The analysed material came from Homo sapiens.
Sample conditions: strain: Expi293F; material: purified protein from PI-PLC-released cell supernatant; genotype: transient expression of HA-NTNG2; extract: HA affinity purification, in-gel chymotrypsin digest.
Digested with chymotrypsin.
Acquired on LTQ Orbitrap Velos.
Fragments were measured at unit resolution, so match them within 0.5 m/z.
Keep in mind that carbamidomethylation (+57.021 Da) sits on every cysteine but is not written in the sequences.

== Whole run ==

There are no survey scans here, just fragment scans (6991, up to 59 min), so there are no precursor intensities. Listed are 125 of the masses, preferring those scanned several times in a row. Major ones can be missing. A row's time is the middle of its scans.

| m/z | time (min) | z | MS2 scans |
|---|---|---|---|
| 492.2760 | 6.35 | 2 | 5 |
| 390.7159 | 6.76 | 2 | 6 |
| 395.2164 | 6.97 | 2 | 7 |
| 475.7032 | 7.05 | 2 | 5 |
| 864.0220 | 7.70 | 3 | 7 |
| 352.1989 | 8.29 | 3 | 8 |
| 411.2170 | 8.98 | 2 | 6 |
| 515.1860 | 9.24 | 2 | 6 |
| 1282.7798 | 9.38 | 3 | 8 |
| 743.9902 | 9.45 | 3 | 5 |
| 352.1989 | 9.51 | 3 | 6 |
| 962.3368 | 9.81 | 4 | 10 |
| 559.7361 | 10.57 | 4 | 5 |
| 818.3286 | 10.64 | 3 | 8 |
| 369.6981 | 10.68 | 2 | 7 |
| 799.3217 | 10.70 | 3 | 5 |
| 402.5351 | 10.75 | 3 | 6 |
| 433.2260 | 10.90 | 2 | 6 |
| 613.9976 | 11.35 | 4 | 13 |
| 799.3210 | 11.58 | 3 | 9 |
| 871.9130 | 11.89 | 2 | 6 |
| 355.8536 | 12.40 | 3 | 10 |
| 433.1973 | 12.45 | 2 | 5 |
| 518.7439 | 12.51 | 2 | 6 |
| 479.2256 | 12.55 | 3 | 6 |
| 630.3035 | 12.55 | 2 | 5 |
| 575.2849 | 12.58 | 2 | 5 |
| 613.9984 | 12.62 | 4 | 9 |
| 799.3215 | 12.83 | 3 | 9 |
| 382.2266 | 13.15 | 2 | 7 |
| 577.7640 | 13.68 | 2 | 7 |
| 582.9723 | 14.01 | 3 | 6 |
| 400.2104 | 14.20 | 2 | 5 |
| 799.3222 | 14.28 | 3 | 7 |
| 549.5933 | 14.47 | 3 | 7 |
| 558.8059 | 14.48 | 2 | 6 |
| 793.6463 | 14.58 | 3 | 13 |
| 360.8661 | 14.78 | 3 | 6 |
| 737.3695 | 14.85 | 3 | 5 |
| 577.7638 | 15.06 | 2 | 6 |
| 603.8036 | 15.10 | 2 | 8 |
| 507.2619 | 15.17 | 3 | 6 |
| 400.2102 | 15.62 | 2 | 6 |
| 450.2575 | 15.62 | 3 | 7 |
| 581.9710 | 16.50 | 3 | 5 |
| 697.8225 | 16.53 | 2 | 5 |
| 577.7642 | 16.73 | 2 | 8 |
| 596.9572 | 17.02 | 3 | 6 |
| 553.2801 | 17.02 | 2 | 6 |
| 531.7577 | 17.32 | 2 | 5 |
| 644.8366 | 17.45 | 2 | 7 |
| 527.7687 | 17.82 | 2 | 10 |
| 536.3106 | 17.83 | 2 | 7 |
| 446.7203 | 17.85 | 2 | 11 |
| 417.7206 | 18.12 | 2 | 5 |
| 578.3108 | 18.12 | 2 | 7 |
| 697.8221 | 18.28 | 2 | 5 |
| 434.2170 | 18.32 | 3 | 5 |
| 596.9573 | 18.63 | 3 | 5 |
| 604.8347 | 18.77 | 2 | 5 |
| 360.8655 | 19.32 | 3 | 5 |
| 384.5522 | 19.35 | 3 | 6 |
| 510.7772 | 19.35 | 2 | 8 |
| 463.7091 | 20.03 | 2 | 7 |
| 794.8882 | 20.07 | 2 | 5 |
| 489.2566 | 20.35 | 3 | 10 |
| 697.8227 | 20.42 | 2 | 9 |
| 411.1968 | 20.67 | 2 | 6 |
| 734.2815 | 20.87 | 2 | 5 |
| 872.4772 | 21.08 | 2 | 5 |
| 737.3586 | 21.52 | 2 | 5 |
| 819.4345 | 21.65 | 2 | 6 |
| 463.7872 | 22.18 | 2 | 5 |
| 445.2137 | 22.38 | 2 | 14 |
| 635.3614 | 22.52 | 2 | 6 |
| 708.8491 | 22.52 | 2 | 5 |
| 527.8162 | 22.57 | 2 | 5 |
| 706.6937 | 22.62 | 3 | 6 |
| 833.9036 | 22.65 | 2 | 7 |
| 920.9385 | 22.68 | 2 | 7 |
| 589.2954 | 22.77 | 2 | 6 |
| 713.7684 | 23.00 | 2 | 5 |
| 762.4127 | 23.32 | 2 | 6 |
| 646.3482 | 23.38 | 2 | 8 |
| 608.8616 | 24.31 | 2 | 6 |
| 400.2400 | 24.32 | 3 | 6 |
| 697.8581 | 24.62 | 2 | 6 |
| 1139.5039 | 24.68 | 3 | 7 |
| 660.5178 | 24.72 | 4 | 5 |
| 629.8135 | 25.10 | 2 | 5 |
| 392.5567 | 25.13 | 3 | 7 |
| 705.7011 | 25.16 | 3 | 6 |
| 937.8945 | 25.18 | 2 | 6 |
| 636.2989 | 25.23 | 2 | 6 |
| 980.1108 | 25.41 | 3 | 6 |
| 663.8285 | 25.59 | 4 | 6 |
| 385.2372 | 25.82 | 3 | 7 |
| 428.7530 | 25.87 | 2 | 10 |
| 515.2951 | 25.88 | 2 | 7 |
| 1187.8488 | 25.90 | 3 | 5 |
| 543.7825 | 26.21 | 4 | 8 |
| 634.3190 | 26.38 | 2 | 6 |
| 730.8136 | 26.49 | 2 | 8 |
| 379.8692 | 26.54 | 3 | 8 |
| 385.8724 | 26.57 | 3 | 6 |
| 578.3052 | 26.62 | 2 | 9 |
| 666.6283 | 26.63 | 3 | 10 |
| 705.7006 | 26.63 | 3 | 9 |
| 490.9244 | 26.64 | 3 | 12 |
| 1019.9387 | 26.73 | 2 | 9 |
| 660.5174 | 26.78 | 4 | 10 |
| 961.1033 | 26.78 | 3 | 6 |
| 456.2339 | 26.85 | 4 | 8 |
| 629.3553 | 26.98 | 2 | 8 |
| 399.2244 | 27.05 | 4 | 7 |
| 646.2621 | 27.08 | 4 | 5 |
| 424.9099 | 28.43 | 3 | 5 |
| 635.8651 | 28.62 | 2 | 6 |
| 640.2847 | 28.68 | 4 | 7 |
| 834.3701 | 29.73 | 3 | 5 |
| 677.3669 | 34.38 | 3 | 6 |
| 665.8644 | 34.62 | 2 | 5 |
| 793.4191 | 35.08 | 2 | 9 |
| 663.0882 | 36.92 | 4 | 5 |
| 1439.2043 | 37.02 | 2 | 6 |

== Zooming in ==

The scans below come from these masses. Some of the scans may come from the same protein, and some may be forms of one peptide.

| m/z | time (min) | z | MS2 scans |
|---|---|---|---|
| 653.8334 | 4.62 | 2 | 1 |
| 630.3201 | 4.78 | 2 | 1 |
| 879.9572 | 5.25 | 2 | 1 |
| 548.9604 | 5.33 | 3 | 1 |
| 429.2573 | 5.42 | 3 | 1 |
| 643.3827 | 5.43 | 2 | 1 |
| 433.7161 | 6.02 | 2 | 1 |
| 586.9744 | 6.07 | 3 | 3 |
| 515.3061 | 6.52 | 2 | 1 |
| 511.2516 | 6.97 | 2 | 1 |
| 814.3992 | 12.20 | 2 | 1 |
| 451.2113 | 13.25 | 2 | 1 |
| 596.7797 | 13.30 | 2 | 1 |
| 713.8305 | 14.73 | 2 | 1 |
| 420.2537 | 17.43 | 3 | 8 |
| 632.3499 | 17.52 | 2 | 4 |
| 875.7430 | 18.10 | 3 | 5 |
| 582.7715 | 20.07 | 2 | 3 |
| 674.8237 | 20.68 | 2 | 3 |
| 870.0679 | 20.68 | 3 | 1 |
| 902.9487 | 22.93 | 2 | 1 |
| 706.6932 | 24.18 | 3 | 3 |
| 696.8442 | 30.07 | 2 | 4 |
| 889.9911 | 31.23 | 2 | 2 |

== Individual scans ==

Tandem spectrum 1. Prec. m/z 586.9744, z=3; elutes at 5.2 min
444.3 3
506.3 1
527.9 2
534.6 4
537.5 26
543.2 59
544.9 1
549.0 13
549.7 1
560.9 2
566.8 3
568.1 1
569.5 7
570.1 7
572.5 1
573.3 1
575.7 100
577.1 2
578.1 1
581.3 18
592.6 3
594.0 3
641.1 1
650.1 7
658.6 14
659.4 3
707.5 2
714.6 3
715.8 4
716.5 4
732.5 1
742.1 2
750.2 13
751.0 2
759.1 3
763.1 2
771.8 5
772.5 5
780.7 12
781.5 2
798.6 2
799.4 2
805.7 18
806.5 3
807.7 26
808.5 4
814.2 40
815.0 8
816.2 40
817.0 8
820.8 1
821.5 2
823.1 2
Sequence: KAEDEVQRERVSAKN
How sure: firm
Source protein: Heat shock 70 kDa protein 1A (HSPA1A, P0DMV8)
Fragment annotation: 444.3 -> b4, 543.2 -> b9++ or b14+++, 581.3 -> p-H2O+++, 594.0 -> y10++, 658.6 -> y11++, 750.2 -> b13++, 780.7 -> y13++, 814.2 -> b14++, 816.2 -> y14++

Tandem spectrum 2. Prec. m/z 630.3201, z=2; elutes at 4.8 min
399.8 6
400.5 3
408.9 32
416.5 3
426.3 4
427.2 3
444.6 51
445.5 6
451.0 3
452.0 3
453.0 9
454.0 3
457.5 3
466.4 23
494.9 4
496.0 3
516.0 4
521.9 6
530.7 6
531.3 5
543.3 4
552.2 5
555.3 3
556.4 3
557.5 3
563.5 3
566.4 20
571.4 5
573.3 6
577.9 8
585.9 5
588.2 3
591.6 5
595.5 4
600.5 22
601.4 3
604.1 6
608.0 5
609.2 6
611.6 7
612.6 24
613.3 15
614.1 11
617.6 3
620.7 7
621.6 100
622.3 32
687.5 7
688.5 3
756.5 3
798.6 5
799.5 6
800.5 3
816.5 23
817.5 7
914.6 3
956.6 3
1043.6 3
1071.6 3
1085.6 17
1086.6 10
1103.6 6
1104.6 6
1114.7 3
Sequence: KAEDEVQRER
How sure: firm
Source protein: Heat shock 70 kDa protein 1A (HSPA1A, P0DMV8)
Fragment annotation: 408.9 -> y6++, 426.3 -> b4-H2O, 466.4 -> y7++, 555.3 -> b5-H2O, 566.4 -> y9++, 571.4 -> y4-NH3, 573.3 -> b5, 621.6 -> p-H2O++, 687.5 -> y5, 688.5 -> y5 13C, 798.6 -> y6-H2O, 799.5 -> y6-NH3, 800.5 -> b7, 816.5 -> y6, 817.5 -> y6 13C, 956.6 -> b8, 1043.6 -> y8-NH3, 1085.6 -> b9, 1086.6 -> b9 13C, 1114.7 -> y9-NH3

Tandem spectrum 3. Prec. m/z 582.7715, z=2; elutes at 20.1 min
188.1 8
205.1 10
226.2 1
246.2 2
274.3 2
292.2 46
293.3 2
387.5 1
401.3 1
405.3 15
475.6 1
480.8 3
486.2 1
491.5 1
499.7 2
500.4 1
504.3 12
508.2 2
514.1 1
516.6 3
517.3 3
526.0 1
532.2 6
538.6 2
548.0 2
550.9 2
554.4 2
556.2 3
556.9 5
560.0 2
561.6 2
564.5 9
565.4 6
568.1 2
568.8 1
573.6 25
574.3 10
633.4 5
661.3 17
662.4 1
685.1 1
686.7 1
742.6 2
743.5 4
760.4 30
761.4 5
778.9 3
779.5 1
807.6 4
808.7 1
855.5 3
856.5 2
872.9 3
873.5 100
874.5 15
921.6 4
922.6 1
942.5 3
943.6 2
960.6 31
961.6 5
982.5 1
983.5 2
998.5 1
Sequence: DKCQEVISW
How sure: firm
Source protein: Heat shock 70 kDa protein 1A (HSPA1A, P0DMV8)
Fragment annotation: 205.1 -> y1, 274.3 -> y2-H2O, 292.2 -> y2, 405.3 -> y3, 504.3 -> y4, 532.2 -> b4, 573.6 -> p-H2O++, 661.3 -> b5, 662.4 -> b5 13C, 760.4 -> b6, 855.5 -> b7-H2O, 873.5 -> b7, 874.5 -> b7 13C, 921.6 -> y7, 922.6 -> y7 13C, 942.5 -> b8-H2O, 960.6 -> b8, 961.6 -> b8 13C

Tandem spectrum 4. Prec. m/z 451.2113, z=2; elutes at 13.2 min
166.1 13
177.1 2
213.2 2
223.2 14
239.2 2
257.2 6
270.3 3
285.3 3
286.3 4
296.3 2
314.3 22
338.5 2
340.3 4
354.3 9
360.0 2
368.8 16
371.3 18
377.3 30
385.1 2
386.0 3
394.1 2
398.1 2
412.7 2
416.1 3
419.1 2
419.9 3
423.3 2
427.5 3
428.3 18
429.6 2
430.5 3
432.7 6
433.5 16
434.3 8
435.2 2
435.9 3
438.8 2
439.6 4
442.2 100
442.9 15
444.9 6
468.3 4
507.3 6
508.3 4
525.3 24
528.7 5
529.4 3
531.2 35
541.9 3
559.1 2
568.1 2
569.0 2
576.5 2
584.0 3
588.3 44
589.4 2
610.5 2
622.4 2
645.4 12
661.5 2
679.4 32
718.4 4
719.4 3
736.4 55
Sequence: QGAGGPGPGGF
How sure: firm
Source protein: Heat shock 70 kDa protein 1A (HSPA1A, P0DMV8)
Fragment annotation: 166.1 -> y1, 223.2 -> y2, 239.2 -> b3-H2O, 257.2 -> b3, 314.3 -> b4, 371.3 -> b5, 377.3 -> y4, 442.2 -> p-H2O++, 468.3 -> b6, 507.3 -> b7-H2O, 525.3 -> b7, 531.2 -> y6, 588.3 -> y7, 589.4 -> y7 13C, 622.4 -> b8, 645.4 -> y8, 679.4 -> b9, 718.4 -> b10-H2O, 736.4 -> b10

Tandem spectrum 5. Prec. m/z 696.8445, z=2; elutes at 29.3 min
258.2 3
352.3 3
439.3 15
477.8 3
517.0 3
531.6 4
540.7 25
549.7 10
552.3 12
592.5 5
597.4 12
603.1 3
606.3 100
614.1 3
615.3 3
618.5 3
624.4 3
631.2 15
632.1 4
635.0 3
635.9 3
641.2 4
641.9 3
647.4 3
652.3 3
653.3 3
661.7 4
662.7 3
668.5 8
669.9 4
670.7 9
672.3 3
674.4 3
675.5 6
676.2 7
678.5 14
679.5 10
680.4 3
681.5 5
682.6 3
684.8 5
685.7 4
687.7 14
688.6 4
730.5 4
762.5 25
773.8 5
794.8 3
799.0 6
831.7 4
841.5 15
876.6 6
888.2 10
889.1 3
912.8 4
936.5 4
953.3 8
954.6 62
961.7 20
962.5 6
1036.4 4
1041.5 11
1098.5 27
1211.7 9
Sequence: EQVCNPIISGLY
How sure: firm
Source protein: Heat shock 70 kDa protein 1A (HSPA1A, P0DMV8)
Fragment annotation: 258.2 -> b2, 352.3 -> y3, 439.3 -> y4, 552.3 -> y5, 631.2 -> b5, 632.1 -> b5 13C, 647.4 -> y6-H2O, 687.7 -> p-H2O++, 762.5 -> y7, 841.5 -> b7, 876.6 -> y8, 936.5 -> b8-H2O, 954.6 -> b8, 1041.5 -> b9, 1098.5 -> b10, 1211.7 -> b11

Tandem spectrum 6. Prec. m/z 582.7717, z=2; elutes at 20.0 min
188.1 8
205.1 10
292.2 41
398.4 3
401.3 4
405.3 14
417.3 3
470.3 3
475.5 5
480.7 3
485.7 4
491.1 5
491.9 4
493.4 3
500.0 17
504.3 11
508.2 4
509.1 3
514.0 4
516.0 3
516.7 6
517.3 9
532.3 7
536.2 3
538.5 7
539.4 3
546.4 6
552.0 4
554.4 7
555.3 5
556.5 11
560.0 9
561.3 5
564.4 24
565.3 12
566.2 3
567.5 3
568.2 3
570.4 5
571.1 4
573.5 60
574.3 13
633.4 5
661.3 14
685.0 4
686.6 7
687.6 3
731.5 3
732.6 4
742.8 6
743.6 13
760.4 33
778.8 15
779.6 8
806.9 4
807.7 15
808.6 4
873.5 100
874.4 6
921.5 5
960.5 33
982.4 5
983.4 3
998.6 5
Same precursor as scan 3 and at about the same time. The peaks in common include scan 3's b6, b7, b8, y1, y2, y3, y4 and y7.
Sequence: DKCQEVISW
How sure: firm
Source protein: Heat shock 70 kDa protein 1A (HSPA1A, P0DMV8)
Fragment annotation: 205.1 -> y1, 292.2 -> y2, 405.3 -> y3, 504.3 -> y4, 532.3 -> b4, 573.5 -> p-H2O++, 633.4 -> y5, 661.3 -> b5, 760.4 -> b6, 873.5 -> b7, 874.4 -> b7 13C, 921.5 -> y7, 960.5 -> b8

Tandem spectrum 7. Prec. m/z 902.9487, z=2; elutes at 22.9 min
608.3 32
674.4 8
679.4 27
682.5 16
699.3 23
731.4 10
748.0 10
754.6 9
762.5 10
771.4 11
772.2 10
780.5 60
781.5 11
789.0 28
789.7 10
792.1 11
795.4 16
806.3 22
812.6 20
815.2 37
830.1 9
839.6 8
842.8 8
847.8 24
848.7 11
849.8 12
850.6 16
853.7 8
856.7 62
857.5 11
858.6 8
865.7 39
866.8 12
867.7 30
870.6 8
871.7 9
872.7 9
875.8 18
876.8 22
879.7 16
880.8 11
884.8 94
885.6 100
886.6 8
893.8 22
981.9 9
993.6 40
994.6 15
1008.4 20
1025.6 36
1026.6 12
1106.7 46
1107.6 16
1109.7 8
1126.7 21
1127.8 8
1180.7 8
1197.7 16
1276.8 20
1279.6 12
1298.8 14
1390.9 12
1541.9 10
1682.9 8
Sequence: DIDANGILNVTATDKSTG
How sure: firm
Source protein: Heat shock 70 kDa protein 1A (HSPA1A, P0DMV8) (or a close relative)
Fragment annotation: 608.3 -> y6, 679.4 -> y7, 682.5 -> b7-NH3, 699.3 -> b7, 731.4 -> y15++, 780.5 -> y8, 781.5 -> y8 13C, 789.0 -> y16++, 795.4 -> b8-NH3, 812.6 -> b8, 815.2 -> b16++, 865.7 -> b17++, 993.6 -> y10, 994.6 -> y10 13C, 1025.6 -> b10, 1026.6 -> b10 13C, 1106.7 -> y11, 1107.6 -> y11 13C, 1109.7 -> b11-NH3, 1126.7 -> b11, 1127.8 -> b11 13C, 1180.7 -> b12-NH3, 1197.7 -> b12, 1276.8 -> y13, 1298.8 -> b13, 1390.9 -> y14, 1541.9 -> b15

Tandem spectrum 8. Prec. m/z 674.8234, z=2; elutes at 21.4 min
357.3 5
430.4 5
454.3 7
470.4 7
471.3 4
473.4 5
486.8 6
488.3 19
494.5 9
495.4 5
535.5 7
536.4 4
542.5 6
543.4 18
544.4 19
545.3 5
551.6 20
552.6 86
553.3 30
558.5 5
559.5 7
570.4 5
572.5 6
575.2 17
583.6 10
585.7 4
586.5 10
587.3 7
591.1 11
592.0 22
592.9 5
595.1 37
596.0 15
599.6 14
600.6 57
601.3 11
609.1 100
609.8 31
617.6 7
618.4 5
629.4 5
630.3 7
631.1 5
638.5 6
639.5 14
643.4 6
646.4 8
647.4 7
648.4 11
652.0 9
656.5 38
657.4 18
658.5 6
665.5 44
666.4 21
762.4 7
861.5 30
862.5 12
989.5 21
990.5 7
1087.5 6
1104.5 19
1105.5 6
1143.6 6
Sequence: MGDKSENVQDLL
How sure: firm
Source protein: Heat shock 70 kDa protein 1A (HSPA1A, P0DMV8)
Fragment annotation: 470.4 -> y4-H2O, 488.3 -> y4, 570.4 -> y5-NH3, 600.6 -> y11-H2O++ or b11-H2O++, 630.3 -> b6-H2O, 648.4 -> b6, 665.5 -> p-H2O++, 762.4 -> b7, 861.5 -> b8, 862.5 -> b8 13C, 989.5 -> b9, 990.5 -> b9 13C, 1087.5 -> b10-NH3, 1104.5 -> b10, 1105.5 -> b10 13C, 1143.6 -> y10-NH3

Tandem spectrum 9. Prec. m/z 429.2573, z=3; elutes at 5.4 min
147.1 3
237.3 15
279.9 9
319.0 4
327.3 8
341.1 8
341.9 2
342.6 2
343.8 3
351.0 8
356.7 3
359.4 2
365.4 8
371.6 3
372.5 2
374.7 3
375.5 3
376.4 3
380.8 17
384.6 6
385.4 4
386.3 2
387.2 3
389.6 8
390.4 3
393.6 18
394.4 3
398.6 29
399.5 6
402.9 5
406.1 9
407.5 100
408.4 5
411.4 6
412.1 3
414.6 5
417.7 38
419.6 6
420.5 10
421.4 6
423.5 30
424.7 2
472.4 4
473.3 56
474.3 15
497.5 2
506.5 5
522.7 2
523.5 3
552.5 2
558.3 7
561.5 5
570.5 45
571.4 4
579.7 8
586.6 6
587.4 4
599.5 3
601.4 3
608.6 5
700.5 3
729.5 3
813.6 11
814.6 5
Sequence: IKRNSTIPTKQ
How sure: good
Source protein: Heat shock 70 kDa protein 1A (HSPA1A, P0DMV8) (or a close relative)
Fragment annotation: 147.1 -> y1, 237.3 -> y4++, 376.4 -> y3, 380.8 -> b10+++, 398.6 -> b3 or b7-H2O++, 407.5 -> b7++, 423.5 -> p-H2O+++, 473.3 -> y4, 474.3 -> y4 13C, 506.5 -> b9++, 570.5 -> b10++, 586.6 -> y5, 599.5 -> b5, 700.5 -> b6, 813.6 -> b7, 814.6 -> b7 13C

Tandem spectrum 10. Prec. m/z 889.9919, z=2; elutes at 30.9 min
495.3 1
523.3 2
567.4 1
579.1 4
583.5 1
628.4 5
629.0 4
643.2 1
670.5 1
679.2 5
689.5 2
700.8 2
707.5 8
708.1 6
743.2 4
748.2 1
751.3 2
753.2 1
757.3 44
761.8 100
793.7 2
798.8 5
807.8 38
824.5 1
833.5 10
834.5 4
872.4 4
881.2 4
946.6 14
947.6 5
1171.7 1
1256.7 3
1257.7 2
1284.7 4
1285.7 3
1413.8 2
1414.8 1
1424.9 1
Sequence: SGIPPAPR[Methyl]GVPQIEVTF
How sure: good
Source protein: Heat shock 70 kDa protein 1A (HSPA1A, P0DMV8) (or a close relative)
Fragment annotation: 523.3 -> b6, 629.0 -> y11++, 707.5 -> b14++, 757.3 -> b15++, 761.8 -> y14++, 807.8 -> b16++, 833.5 -> y7, 834.5 -> y7 13C, 881.2 -> p-H2O++, 946.6 -> b10, 947.6 -> b10 13C, 1171.7 -> b12, 1284.7 -> b13, 1285.7 -> b13 13C, 1413.8 -> b14, 1414.8 -> b14 13C

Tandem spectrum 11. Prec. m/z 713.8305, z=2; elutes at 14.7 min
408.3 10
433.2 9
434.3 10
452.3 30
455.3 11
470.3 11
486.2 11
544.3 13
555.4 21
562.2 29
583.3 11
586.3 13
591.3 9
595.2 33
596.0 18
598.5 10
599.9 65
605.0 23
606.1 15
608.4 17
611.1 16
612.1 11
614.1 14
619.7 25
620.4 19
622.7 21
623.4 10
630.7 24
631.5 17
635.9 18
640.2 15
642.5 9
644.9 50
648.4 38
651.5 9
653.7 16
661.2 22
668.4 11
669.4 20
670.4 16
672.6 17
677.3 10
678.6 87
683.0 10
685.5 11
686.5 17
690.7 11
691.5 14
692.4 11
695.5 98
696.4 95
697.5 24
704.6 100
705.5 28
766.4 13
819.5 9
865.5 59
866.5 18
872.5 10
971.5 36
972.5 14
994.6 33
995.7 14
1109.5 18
Sequence: AFNM[Oxidation]KSAVEDEGL
How sure: firm
Source protein: Heat shock 70 kDa protein 1A (HSPA1A, P0DMV8)
Fragment annotation: 433.2 -> y4, 452.3 -> a4, 544.3 -> y5-H2O, 562.2 -> y5, 591.3 -> b5-NH3, 605.0 -> y11++, 608.4 -> b5, 648.4 -> b12++, 661.2 -> y6, 677.3 -> b6-H2O, 678.6 -> y12++, 695.5 -> b6, 704.6 -> p-H2O++, 766.4 -> b7, 819.5 -> y8, 865.5 -> b8, 866.5 -> b8 13C, 994.6 -> b9, 995.7 -> b9 13C, 1109.5 -> b10

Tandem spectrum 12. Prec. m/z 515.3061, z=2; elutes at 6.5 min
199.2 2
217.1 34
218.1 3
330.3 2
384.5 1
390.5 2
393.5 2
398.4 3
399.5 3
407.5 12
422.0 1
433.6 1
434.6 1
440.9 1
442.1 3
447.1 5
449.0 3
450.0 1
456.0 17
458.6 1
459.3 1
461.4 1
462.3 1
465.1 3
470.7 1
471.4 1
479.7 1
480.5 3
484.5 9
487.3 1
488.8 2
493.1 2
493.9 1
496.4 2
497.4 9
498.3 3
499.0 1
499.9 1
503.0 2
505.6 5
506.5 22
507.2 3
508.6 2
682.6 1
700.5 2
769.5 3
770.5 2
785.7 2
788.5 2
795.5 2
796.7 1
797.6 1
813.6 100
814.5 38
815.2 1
Against scan 9, the neutral mass is about 256.15 Da lighter. Recurring here: that scan's b7 and b7++. Moved by the same mass: that scan's y4 to 217.1 (y2 here).
Sequence: IKRNSTIPT
How sure: firm
Source protein: Heat shock 70 kDa protein 1A (HSPA1A, P0DMV8) (or a close relative)
Fragment annotation: 217.1 -> y2, 398.4 -> b3, 407.5 -> b7++, 456.0 -> b8++, 484.5 -> a4, 506.5 -> p-H2O++, 788.5 -> y7, 813.6 -> b7, 814.5 -> b7 13C

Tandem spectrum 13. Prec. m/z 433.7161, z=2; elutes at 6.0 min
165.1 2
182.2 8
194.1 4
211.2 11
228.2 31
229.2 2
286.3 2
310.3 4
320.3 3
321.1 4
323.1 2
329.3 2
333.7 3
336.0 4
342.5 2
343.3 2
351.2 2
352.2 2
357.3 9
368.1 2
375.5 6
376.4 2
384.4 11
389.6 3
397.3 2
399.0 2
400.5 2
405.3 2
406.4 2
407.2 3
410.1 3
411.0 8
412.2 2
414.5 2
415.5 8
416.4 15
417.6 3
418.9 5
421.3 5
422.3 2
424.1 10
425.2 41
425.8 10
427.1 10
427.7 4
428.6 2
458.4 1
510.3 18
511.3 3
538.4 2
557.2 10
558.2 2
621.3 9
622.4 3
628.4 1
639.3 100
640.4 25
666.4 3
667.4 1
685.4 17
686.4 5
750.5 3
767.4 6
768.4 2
Sequence: VQEAEKY
How sure: firm
Source protein: Heat shock 70 kDa protein 1A (HSPA1A, P0DMV8) (or a close relative)
Fragment annotation: 182.2 -> y1, 211.2 -> b2-NH3, 228.2 -> b2, 310.3 -> y2, 357.3 -> b3, 384.4 -> y6++, 421.3 -> y3-H2O, 425.2 -> p-H2O++, 510.3 -> y4, 511.3 -> y4 13C, 557.2 -> b5, 558.2 -> b5 13C, 621.3 -> y5-H2O, 639.3 -> y5, 640.4 -> y5 13C, 685.4 -> b6, 686.4 -> b6 13C, 750.5 -> y6-NH3, 767.4 -> y6, 768.4 -> y6 13C

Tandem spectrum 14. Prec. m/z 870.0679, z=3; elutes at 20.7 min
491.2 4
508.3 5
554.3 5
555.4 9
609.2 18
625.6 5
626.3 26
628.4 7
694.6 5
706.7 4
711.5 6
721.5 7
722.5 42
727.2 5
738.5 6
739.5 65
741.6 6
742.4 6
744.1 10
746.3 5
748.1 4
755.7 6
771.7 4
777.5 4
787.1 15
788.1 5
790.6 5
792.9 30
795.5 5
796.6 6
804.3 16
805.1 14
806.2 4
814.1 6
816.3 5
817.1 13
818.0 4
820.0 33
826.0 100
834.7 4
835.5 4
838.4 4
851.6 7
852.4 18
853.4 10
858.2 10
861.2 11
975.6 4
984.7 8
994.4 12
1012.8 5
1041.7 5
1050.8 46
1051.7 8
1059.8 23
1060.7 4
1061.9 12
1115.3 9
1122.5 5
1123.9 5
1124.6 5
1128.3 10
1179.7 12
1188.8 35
Sequence: [Gln->pyro-Glu]-QGAGGPGPGGFGAQGPKGGSGSGPTIEEVD
How sure: good
Source protein: Heat shock 70 kDa protein 1A (HSPA1A, P0DMV8)
Fragment annotation: 508.3 -> b7, 722.5 -> b18-H2O++, 744.1 -> y16++, 994.4 -> b13, 1050.8 -> y23++ or b26-H2O++, 1059.8 -> b26++, 1115.3 -> b27-H2O++, 1122.5 -> b14, 1128.3 -> y25++, 1179.7 -> b28-H2O++ or b15, 1188.8 -> b28++

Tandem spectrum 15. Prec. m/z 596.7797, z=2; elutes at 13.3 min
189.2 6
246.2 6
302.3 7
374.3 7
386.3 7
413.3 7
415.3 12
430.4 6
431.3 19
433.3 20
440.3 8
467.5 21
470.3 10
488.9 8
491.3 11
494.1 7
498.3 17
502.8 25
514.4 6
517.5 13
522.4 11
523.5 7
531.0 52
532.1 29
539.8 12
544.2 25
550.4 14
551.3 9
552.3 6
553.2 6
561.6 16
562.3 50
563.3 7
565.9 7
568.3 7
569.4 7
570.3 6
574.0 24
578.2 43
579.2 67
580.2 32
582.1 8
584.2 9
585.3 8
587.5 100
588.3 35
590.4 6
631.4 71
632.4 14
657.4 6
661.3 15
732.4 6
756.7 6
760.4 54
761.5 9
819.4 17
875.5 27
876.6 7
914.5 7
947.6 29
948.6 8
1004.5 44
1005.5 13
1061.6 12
Compared with scan 11, this peptide measures about 234.10 Da lighter. Shared peaks include scan 11's y4, y5, y6 and y8. Moved by the same mass: that scan's b5 to 374.3 (b3 here), b8 to 631.4 (b6 here), b9 to 760.4 (b7 here), b10 to 875.5 (b8 here).
Sequence: NMKSAVEDEGL
How sure: firm
Source protein: Heat shock 70 kDa protein 1A (HSPA1A, P0DMV8)
Fragment annotation: 189.2 -> y2, 246.2 -> b2, 374.3 -> b3, 415.3 -> y4-H2O, 433.3 -> y4, 502.8 -> b9++, 514.4 -> b5-H2O, 539.8 -> y10++, 544.2 -> y5-H2O, 562.3 -> y5, 563.3 -> y5 13C, 587.5 -> p-H2O++, 631.4 -> b6, 632.4 -> b6 13C, 661.3 -> y6, 760.4 -> b7, 761.5 -> b7 13C, 819.4 -> y8, 875.5 -> b8, 876.6 -> b8 13C, 947.6 -> y9, 948.6 -> y9 13C, 1004.5 -> b9, 1005.5 -> b9 13C, 1061.6 -> b10 or y10-NH3

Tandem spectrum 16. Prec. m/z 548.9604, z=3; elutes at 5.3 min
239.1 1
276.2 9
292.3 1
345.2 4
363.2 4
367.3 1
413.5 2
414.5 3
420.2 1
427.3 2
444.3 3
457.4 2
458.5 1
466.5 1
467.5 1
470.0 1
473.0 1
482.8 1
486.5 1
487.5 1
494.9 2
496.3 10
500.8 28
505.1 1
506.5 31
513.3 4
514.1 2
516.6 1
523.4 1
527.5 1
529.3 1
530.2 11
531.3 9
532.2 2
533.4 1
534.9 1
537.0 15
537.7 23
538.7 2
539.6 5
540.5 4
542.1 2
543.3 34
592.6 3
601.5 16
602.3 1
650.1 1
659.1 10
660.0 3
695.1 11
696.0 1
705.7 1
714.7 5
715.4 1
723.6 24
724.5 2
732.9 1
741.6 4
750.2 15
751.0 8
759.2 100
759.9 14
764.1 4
Relative to scan 1, the neutral mass is about 114.04 Da lighter. The peaks in common include scan 1's b4. Shifted by that mass, divided by the ion's charge: scan 1's y10++ to 537.0 (y9++ here), y11++ to 601.5 (y10++ here), y13++ to 723.6 (y12++ here), y14++ to 759.2 (y13++ here).
Sequence: KAEDEVQRERVSAK
How sure: firm
Source protein: Heat shock 70 kDa protein 1A (HSPA1A, P0DMV8)
Fragment annotation: 345.2 -> y6++, 444.3 -> b4, 506.5 -> y13+++, 537.0 -> y9++, 601.5 -> y10++, 659.1 -> y11++, 723.6 -> y12++, 750.2 -> b13++ or y13-H2O++, 759.2 -> y13++

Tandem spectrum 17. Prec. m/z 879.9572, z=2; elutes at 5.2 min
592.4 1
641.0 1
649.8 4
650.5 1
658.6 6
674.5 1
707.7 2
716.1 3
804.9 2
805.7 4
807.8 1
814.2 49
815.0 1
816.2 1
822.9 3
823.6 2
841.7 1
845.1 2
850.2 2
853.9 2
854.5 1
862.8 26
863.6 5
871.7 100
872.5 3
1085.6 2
Sequence: KAEDEVQRERVSAKN
How sure: good
Source protein: Heat shock 70 kDa protein 1A (HSPA1A, P0DMV8)
Fragment annotation: 658.6 -> y11++, 716.1 -> y12++, 814.2 -> b14++

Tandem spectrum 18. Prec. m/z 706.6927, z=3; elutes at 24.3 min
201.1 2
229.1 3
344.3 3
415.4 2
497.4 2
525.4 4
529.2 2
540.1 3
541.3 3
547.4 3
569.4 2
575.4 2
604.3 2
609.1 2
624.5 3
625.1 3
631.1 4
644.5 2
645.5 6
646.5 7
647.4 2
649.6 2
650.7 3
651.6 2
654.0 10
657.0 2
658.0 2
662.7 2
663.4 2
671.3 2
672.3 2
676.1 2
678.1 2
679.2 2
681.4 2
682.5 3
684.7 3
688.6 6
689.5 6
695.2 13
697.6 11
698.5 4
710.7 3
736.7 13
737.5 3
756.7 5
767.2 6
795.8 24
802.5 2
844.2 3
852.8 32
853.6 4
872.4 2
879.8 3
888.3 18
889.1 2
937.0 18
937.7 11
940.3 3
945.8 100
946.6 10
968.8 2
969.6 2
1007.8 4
Sequence: DIDANGILNVTATDKSTGKAN
How sure: good
Source protein: Heat shock 70 kDa protein 1A (HSPA1A, P0DMV8)
Fragment annotation: 229.1 -> b2, 344.3 -> b3, 415.4 -> b4, 547.4 -> y11++, 654.0 -> y13++, 681.4 -> b7-H2O, 767.2 -> y15++, 795.8 -> y16++, 852.8 -> y17++, 888.3 -> y18++, 945.8 -> y19++

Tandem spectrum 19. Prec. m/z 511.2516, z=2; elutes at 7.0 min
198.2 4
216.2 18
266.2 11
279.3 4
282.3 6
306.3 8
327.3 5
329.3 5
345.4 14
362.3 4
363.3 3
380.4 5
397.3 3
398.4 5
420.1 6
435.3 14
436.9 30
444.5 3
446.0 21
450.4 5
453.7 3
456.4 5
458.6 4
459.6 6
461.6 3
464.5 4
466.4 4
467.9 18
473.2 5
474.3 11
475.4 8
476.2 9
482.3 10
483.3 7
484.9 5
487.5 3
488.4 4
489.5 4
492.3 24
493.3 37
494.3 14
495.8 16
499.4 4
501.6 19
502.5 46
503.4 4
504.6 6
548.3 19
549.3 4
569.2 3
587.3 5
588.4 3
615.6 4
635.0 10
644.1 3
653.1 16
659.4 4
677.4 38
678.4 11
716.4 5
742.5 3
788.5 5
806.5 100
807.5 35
Sequence: SKEEIERM
How sure: firm
Source protein: Heat shock 70 kDa protein 1A (HSPA1A, P0DMV8) (or a close relative)
Fragment annotation: 198.2 -> b2-H2O, 216.2 -> b2, 306.3 -> y2, 327.3 -> b3-H2O, 345.4 -> b3, 435.3 -> y3, 436.9 -> b7++, 456.4 -> b4-H2O, 467.9 -> y7++, 474.3 -> b4, 502.5 -> p-H2O++, 548.3 -> y4, 549.3 -> y4 13C, 587.3 -> b5, 659.4 -> y5-H2O, 677.4 -> y5, 678.4 -> y5 13C, 716.4 -> b6, 788.5 -> y6-H2O, 806.5 -> y6, 807.5 -> y6 13C

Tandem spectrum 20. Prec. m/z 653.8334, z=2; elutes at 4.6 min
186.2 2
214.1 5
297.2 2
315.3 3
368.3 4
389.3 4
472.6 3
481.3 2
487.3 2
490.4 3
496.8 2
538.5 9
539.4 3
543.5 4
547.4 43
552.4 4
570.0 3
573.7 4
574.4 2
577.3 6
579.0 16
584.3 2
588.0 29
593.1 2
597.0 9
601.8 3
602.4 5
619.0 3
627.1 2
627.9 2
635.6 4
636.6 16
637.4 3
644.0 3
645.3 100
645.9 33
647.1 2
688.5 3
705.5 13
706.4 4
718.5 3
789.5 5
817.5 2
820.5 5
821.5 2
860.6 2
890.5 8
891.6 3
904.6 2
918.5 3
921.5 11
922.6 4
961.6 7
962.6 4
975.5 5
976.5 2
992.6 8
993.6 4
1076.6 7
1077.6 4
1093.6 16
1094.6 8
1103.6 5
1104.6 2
Sequence: NVTATDKSTGKAN
How sure: firm
Source protein: Heat shock 70 kDa protein 1A (HSPA1A, P0DMV8)
Fragment annotation: 214.1 -> b2, 297.2 -> b3-H2O, 368.3 -> b4-H2O, 389.3 -> y4, 487.3 -> b5, 490.4 -> y5, 538.5 -> y11-H2O++, 547.4 -> y11++, 574.4 -> a6, 577.3 -> y6, 579.0 -> b12-H2O++, 584.3 -> b6-H2O, 588.0 -> b12++ or y12-H2O++, 597.0 -> y12++, 602.4 -> b6, 645.3 -> p-H2O++, 688.5 -> y7-NH3, 705.5 -> y7, 706.4 -> y7 13C, 789.5 -> a8, 817.5 -> b8, 820.5 -> y8, 821.5 -> y8 13C, 890.5 -> a9, 904.6 -> y9-NH3, 918.5 -> b9, 921.5 -> y9, 922.6 -> y9 13C, 992.6 -> y10, 993.6 -> y10 13C, 1076.6 -> y11-NH3, 1077.6 -> y11-NH3 13C, 1093.6 -> y11, 1094.6 -> y11 13C, 1103.6 -> b11, 1104.6 -> b11 13C

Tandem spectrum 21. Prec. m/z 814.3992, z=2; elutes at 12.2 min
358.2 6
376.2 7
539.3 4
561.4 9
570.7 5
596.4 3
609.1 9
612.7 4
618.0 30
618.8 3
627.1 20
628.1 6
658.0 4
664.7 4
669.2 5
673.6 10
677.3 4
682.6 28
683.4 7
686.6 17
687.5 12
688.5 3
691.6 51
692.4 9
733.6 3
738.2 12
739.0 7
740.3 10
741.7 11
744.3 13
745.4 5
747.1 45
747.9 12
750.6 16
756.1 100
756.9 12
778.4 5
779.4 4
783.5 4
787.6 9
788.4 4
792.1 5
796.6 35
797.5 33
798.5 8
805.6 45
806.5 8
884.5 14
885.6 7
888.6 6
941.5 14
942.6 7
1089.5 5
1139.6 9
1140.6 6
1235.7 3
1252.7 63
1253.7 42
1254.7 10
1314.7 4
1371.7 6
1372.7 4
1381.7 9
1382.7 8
Sequence: GAQGPKGGSGSGPTIEEV
How sure: firm
Source protein: Heat shock 70 kDa protein 1A (HSPA1A, P0DMV8)
Fragment annotation: 358.2 -> y3-H2O, 376.2 -> y3, 539.3 -> b6, 596.4 -> b7, 627.1 -> b15++, 658.0 -> y14++, 686.6 -> y15++, 691.6 -> b16++, 740.3 -> b9, 744.3 -> y7, 745.4 -> y7 13C, 750.6 -> y16++, 756.1 -> b17++, 805.6 -> p-H2O++, 884.5 -> b11, 885.6 -> b11 13C, 888.6 -> y9, 941.5 -> b12, 942.6 -> b12 13C, 1089.5 -> y12, 1139.6 -> b14, 1140.6 -> b14 13C, 1235.7 -> b15-NH3, 1252.7 -> b15, 1253.7 -> b15 13C, 1314.7 -> y14, 1371.7 -> y15, 1372.7 -> y15 13C, 1381.7 -> b16, 1382.7 -> b16 13C

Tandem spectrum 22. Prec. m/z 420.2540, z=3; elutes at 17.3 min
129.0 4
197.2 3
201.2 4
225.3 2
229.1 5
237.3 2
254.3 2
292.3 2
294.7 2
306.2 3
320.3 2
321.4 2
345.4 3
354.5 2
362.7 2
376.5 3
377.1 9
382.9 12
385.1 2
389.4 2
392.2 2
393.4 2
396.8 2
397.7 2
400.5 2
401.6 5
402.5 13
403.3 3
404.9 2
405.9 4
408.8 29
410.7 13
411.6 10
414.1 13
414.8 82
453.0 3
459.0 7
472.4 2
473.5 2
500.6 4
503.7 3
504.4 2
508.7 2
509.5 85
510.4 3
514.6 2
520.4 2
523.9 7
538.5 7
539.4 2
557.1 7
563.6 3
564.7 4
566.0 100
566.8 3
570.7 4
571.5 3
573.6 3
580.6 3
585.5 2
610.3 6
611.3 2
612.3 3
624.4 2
Sequence: KITITNDKGRL
How sure: firm
Source protein: Heat shock 70 kDa protein 1A (HSPA1A, P0DMV8) (or a close relative)
Fragment annotation: 402.5 -> y7++, 509.5 -> y9++, 566.0 -> y10++

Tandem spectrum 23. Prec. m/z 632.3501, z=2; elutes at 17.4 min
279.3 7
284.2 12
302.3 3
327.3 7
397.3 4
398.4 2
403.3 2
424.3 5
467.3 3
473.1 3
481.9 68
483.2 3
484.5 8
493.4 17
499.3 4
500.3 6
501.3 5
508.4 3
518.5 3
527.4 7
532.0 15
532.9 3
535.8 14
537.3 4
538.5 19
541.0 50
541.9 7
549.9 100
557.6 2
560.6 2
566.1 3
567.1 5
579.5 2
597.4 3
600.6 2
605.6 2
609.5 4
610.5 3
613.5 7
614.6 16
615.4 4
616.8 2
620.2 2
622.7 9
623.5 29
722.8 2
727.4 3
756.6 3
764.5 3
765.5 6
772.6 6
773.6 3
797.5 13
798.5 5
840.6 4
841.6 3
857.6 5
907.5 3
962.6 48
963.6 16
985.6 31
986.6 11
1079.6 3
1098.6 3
Sequence: STIPTKQTQIF
How sure: firm
Source protein: Heat shock 70 kDa protein 1A (HSPA1A, P0DMV8) (or a close relative)
Fragment annotation: 279.3 -> y2, 284.2 -> b3-H2O, 302.3 -> b3, 481.9 -> y8++, 484.5 -> b9-H2O++, 493.4 -> b9++, 500.3 -> b5, 508.4 -> y4, 538.5 -> y9++, 549.9 -> b10++, 623.5 -> p-H2O++, 756.6 -> b7, 764.5 -> y6, 840.6 -> b8-NH3, 841.6 -> b8-NH3 13C, 857.6 -> b8, 962.6 -> y8, 963.6 -> y8 13C, 985.6 -> b9, 986.6 -> b9 13C, 1098.6 -> b10

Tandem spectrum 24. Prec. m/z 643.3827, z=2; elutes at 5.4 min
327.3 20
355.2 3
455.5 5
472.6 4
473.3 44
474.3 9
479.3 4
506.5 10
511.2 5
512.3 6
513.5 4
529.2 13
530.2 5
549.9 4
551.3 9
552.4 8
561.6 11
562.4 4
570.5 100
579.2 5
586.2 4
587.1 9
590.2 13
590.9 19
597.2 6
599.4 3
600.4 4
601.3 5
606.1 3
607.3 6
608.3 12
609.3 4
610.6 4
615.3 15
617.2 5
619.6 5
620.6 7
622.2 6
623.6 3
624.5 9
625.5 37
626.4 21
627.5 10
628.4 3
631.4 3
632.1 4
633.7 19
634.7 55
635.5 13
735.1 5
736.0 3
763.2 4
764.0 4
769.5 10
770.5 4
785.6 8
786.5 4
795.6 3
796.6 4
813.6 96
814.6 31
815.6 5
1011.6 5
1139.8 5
The same neutral mass as scan 9, in a different charge state and at about the same time. The peaks in common include scan 9's b5, b7, b9++, b10++, y4 and y5.
Sequence: IKRNSTIPTKQ
How sure: fair
Source protein: Heat shock 70 kDa protein 1A (HSPA1A, P0DMV8) (or a close relative), if the peptide is right
Fragment annotation: 473.3 -> y4, 474.3 -> y4 13C, 506.5 -> b9++, 512.3 -> b4, 570.5 -> b10++, 586.2 -> y5, 587.1 -> y10++, 599.4 -> b5, 634.7 -> p-H2O++, 785.6 -> a7, 795.6 -> b7-H2O, 796.6 -> b7-NH3, 813.6 -> b7, 814.6 -> b7 13C, 1011.6 -> b9, 1139.8 -> b10

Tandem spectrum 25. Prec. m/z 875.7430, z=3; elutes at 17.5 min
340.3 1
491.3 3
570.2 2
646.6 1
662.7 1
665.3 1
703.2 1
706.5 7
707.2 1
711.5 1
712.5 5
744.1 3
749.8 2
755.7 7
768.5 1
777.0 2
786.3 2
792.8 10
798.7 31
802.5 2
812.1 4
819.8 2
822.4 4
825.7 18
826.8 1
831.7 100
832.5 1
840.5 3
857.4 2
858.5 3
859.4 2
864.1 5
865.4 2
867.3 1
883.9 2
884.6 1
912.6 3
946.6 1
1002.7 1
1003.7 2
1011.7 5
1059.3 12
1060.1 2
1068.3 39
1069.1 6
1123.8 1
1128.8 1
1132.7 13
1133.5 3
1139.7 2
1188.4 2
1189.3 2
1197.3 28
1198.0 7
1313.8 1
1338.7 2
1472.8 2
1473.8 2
Compared with scan 14, the neutral mass is about 17.03 Da heavier. The peaks in common include scan 14's y16++. Moved by the same mass, divided by the ion's charge: that scan's b14 to 1139.7, b26++ to 1068.3, b28++ to 1197.3.
Sequence: QGAGGPGPGGFGAQGPKGGSGSGPTIEEVD
How sure: good
Source protein: Heat shock 70 kDa protein 1A (HSPA1A, P0DMV8)
Fragment annotation: 491.3 -> y4, 706.5 -> y15-H2O++, 744.1 -> y16++, 812.1 -> b20++, 831.7 -> b21-H2O++, 840.5 -> b21++, 1059.3 -> b26-H2O++, 1068.3 -> b26++, 1132.7 -> b27++, 1139.7 -> b14, 1188.4 -> b28-H2O++, 1197.3 -> b28++

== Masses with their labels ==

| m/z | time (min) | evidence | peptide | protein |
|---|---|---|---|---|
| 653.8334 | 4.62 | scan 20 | NVTATDKSTGKAN | HSPA1A |
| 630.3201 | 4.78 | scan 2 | KAEDEVQRER | HSPA1A |
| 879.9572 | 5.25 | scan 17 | KAEDEVQRERVSAKN | HSPA1A |
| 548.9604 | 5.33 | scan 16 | KAEDEVQRERVSAK | HSPA1A |
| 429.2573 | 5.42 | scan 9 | IKRNSTIPTKQ | HSPA1A (or a close relative) |
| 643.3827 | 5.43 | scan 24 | IKRNSTIPTKQ (uncertain) | HSPA1A (or a close relative), if the peptide is right |
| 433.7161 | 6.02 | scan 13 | VQEAEKY | HSPA1A (or a close relative) |
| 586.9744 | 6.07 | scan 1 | KAEDEVQRERVSAKN | HSPA1A |
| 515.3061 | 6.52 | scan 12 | IKRNSTIPT | HSPA1A (or a close relative) |
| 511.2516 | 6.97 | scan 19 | SKEEIERM | HSPA1A (or a close relative) |
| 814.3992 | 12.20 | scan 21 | GAQGPKGGSGSGPTIEEV | HSPA1A |
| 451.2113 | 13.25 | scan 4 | QGAGGPGPGGF | HSPA1A |
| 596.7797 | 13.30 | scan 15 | NMKSAVEDEGL | HSPA1A |
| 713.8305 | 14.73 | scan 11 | AFNM[Oxidation]KSAVEDEGL | HSPA1A |
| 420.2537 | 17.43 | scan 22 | KITITNDKGRL | HSPA1A (or a close relative) |
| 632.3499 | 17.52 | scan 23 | STIPTKQTQIF | HSPA1A (or a close relative) |
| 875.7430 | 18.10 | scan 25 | QGAGGPGPGGFGAQGPKGGSGSGPTIEEVD | HSPA1A |
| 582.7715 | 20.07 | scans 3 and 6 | DKCQEVISW | HSPA1A |
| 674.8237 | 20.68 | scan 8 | MGDKSENVQDLL | HSPA1A |
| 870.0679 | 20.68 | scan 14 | [Gln->pyro-Glu]-QGAGGPGPGGFGAQGPKGGSGSGPTIEEVD | HSPA1A |
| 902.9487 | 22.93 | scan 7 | DIDANGILNVTATDKSTG | HSPA1A (or a close relative) |
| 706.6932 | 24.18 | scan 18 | DIDANGILNVTATDKSTGKAN | HSPA1A |
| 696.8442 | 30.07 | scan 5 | EQVCNPIISGLY | HSPA1A |
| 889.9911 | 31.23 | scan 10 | SGIPPAPR[Methyl]GVPQIEVTF | HSPA1A (or a close relative) |

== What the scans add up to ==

- Scans 1, 2, 3, 4, 5, 6, 7, 8, 9, 10, 11, 12, 13, 14, 15, 16, 17, 18, 19, 20, 21, 22, 23 and 25: 21 peptides of Heat shock 70 kDa protein 1A (HSPA1A, P0DMV8). These scans cover residues 381-392, 414-428, 462-540, 546-558, 572-580 and 600-641 of its 641 residues. 8 of the peptides could also come from a close relative. Scan 24 may belong here too.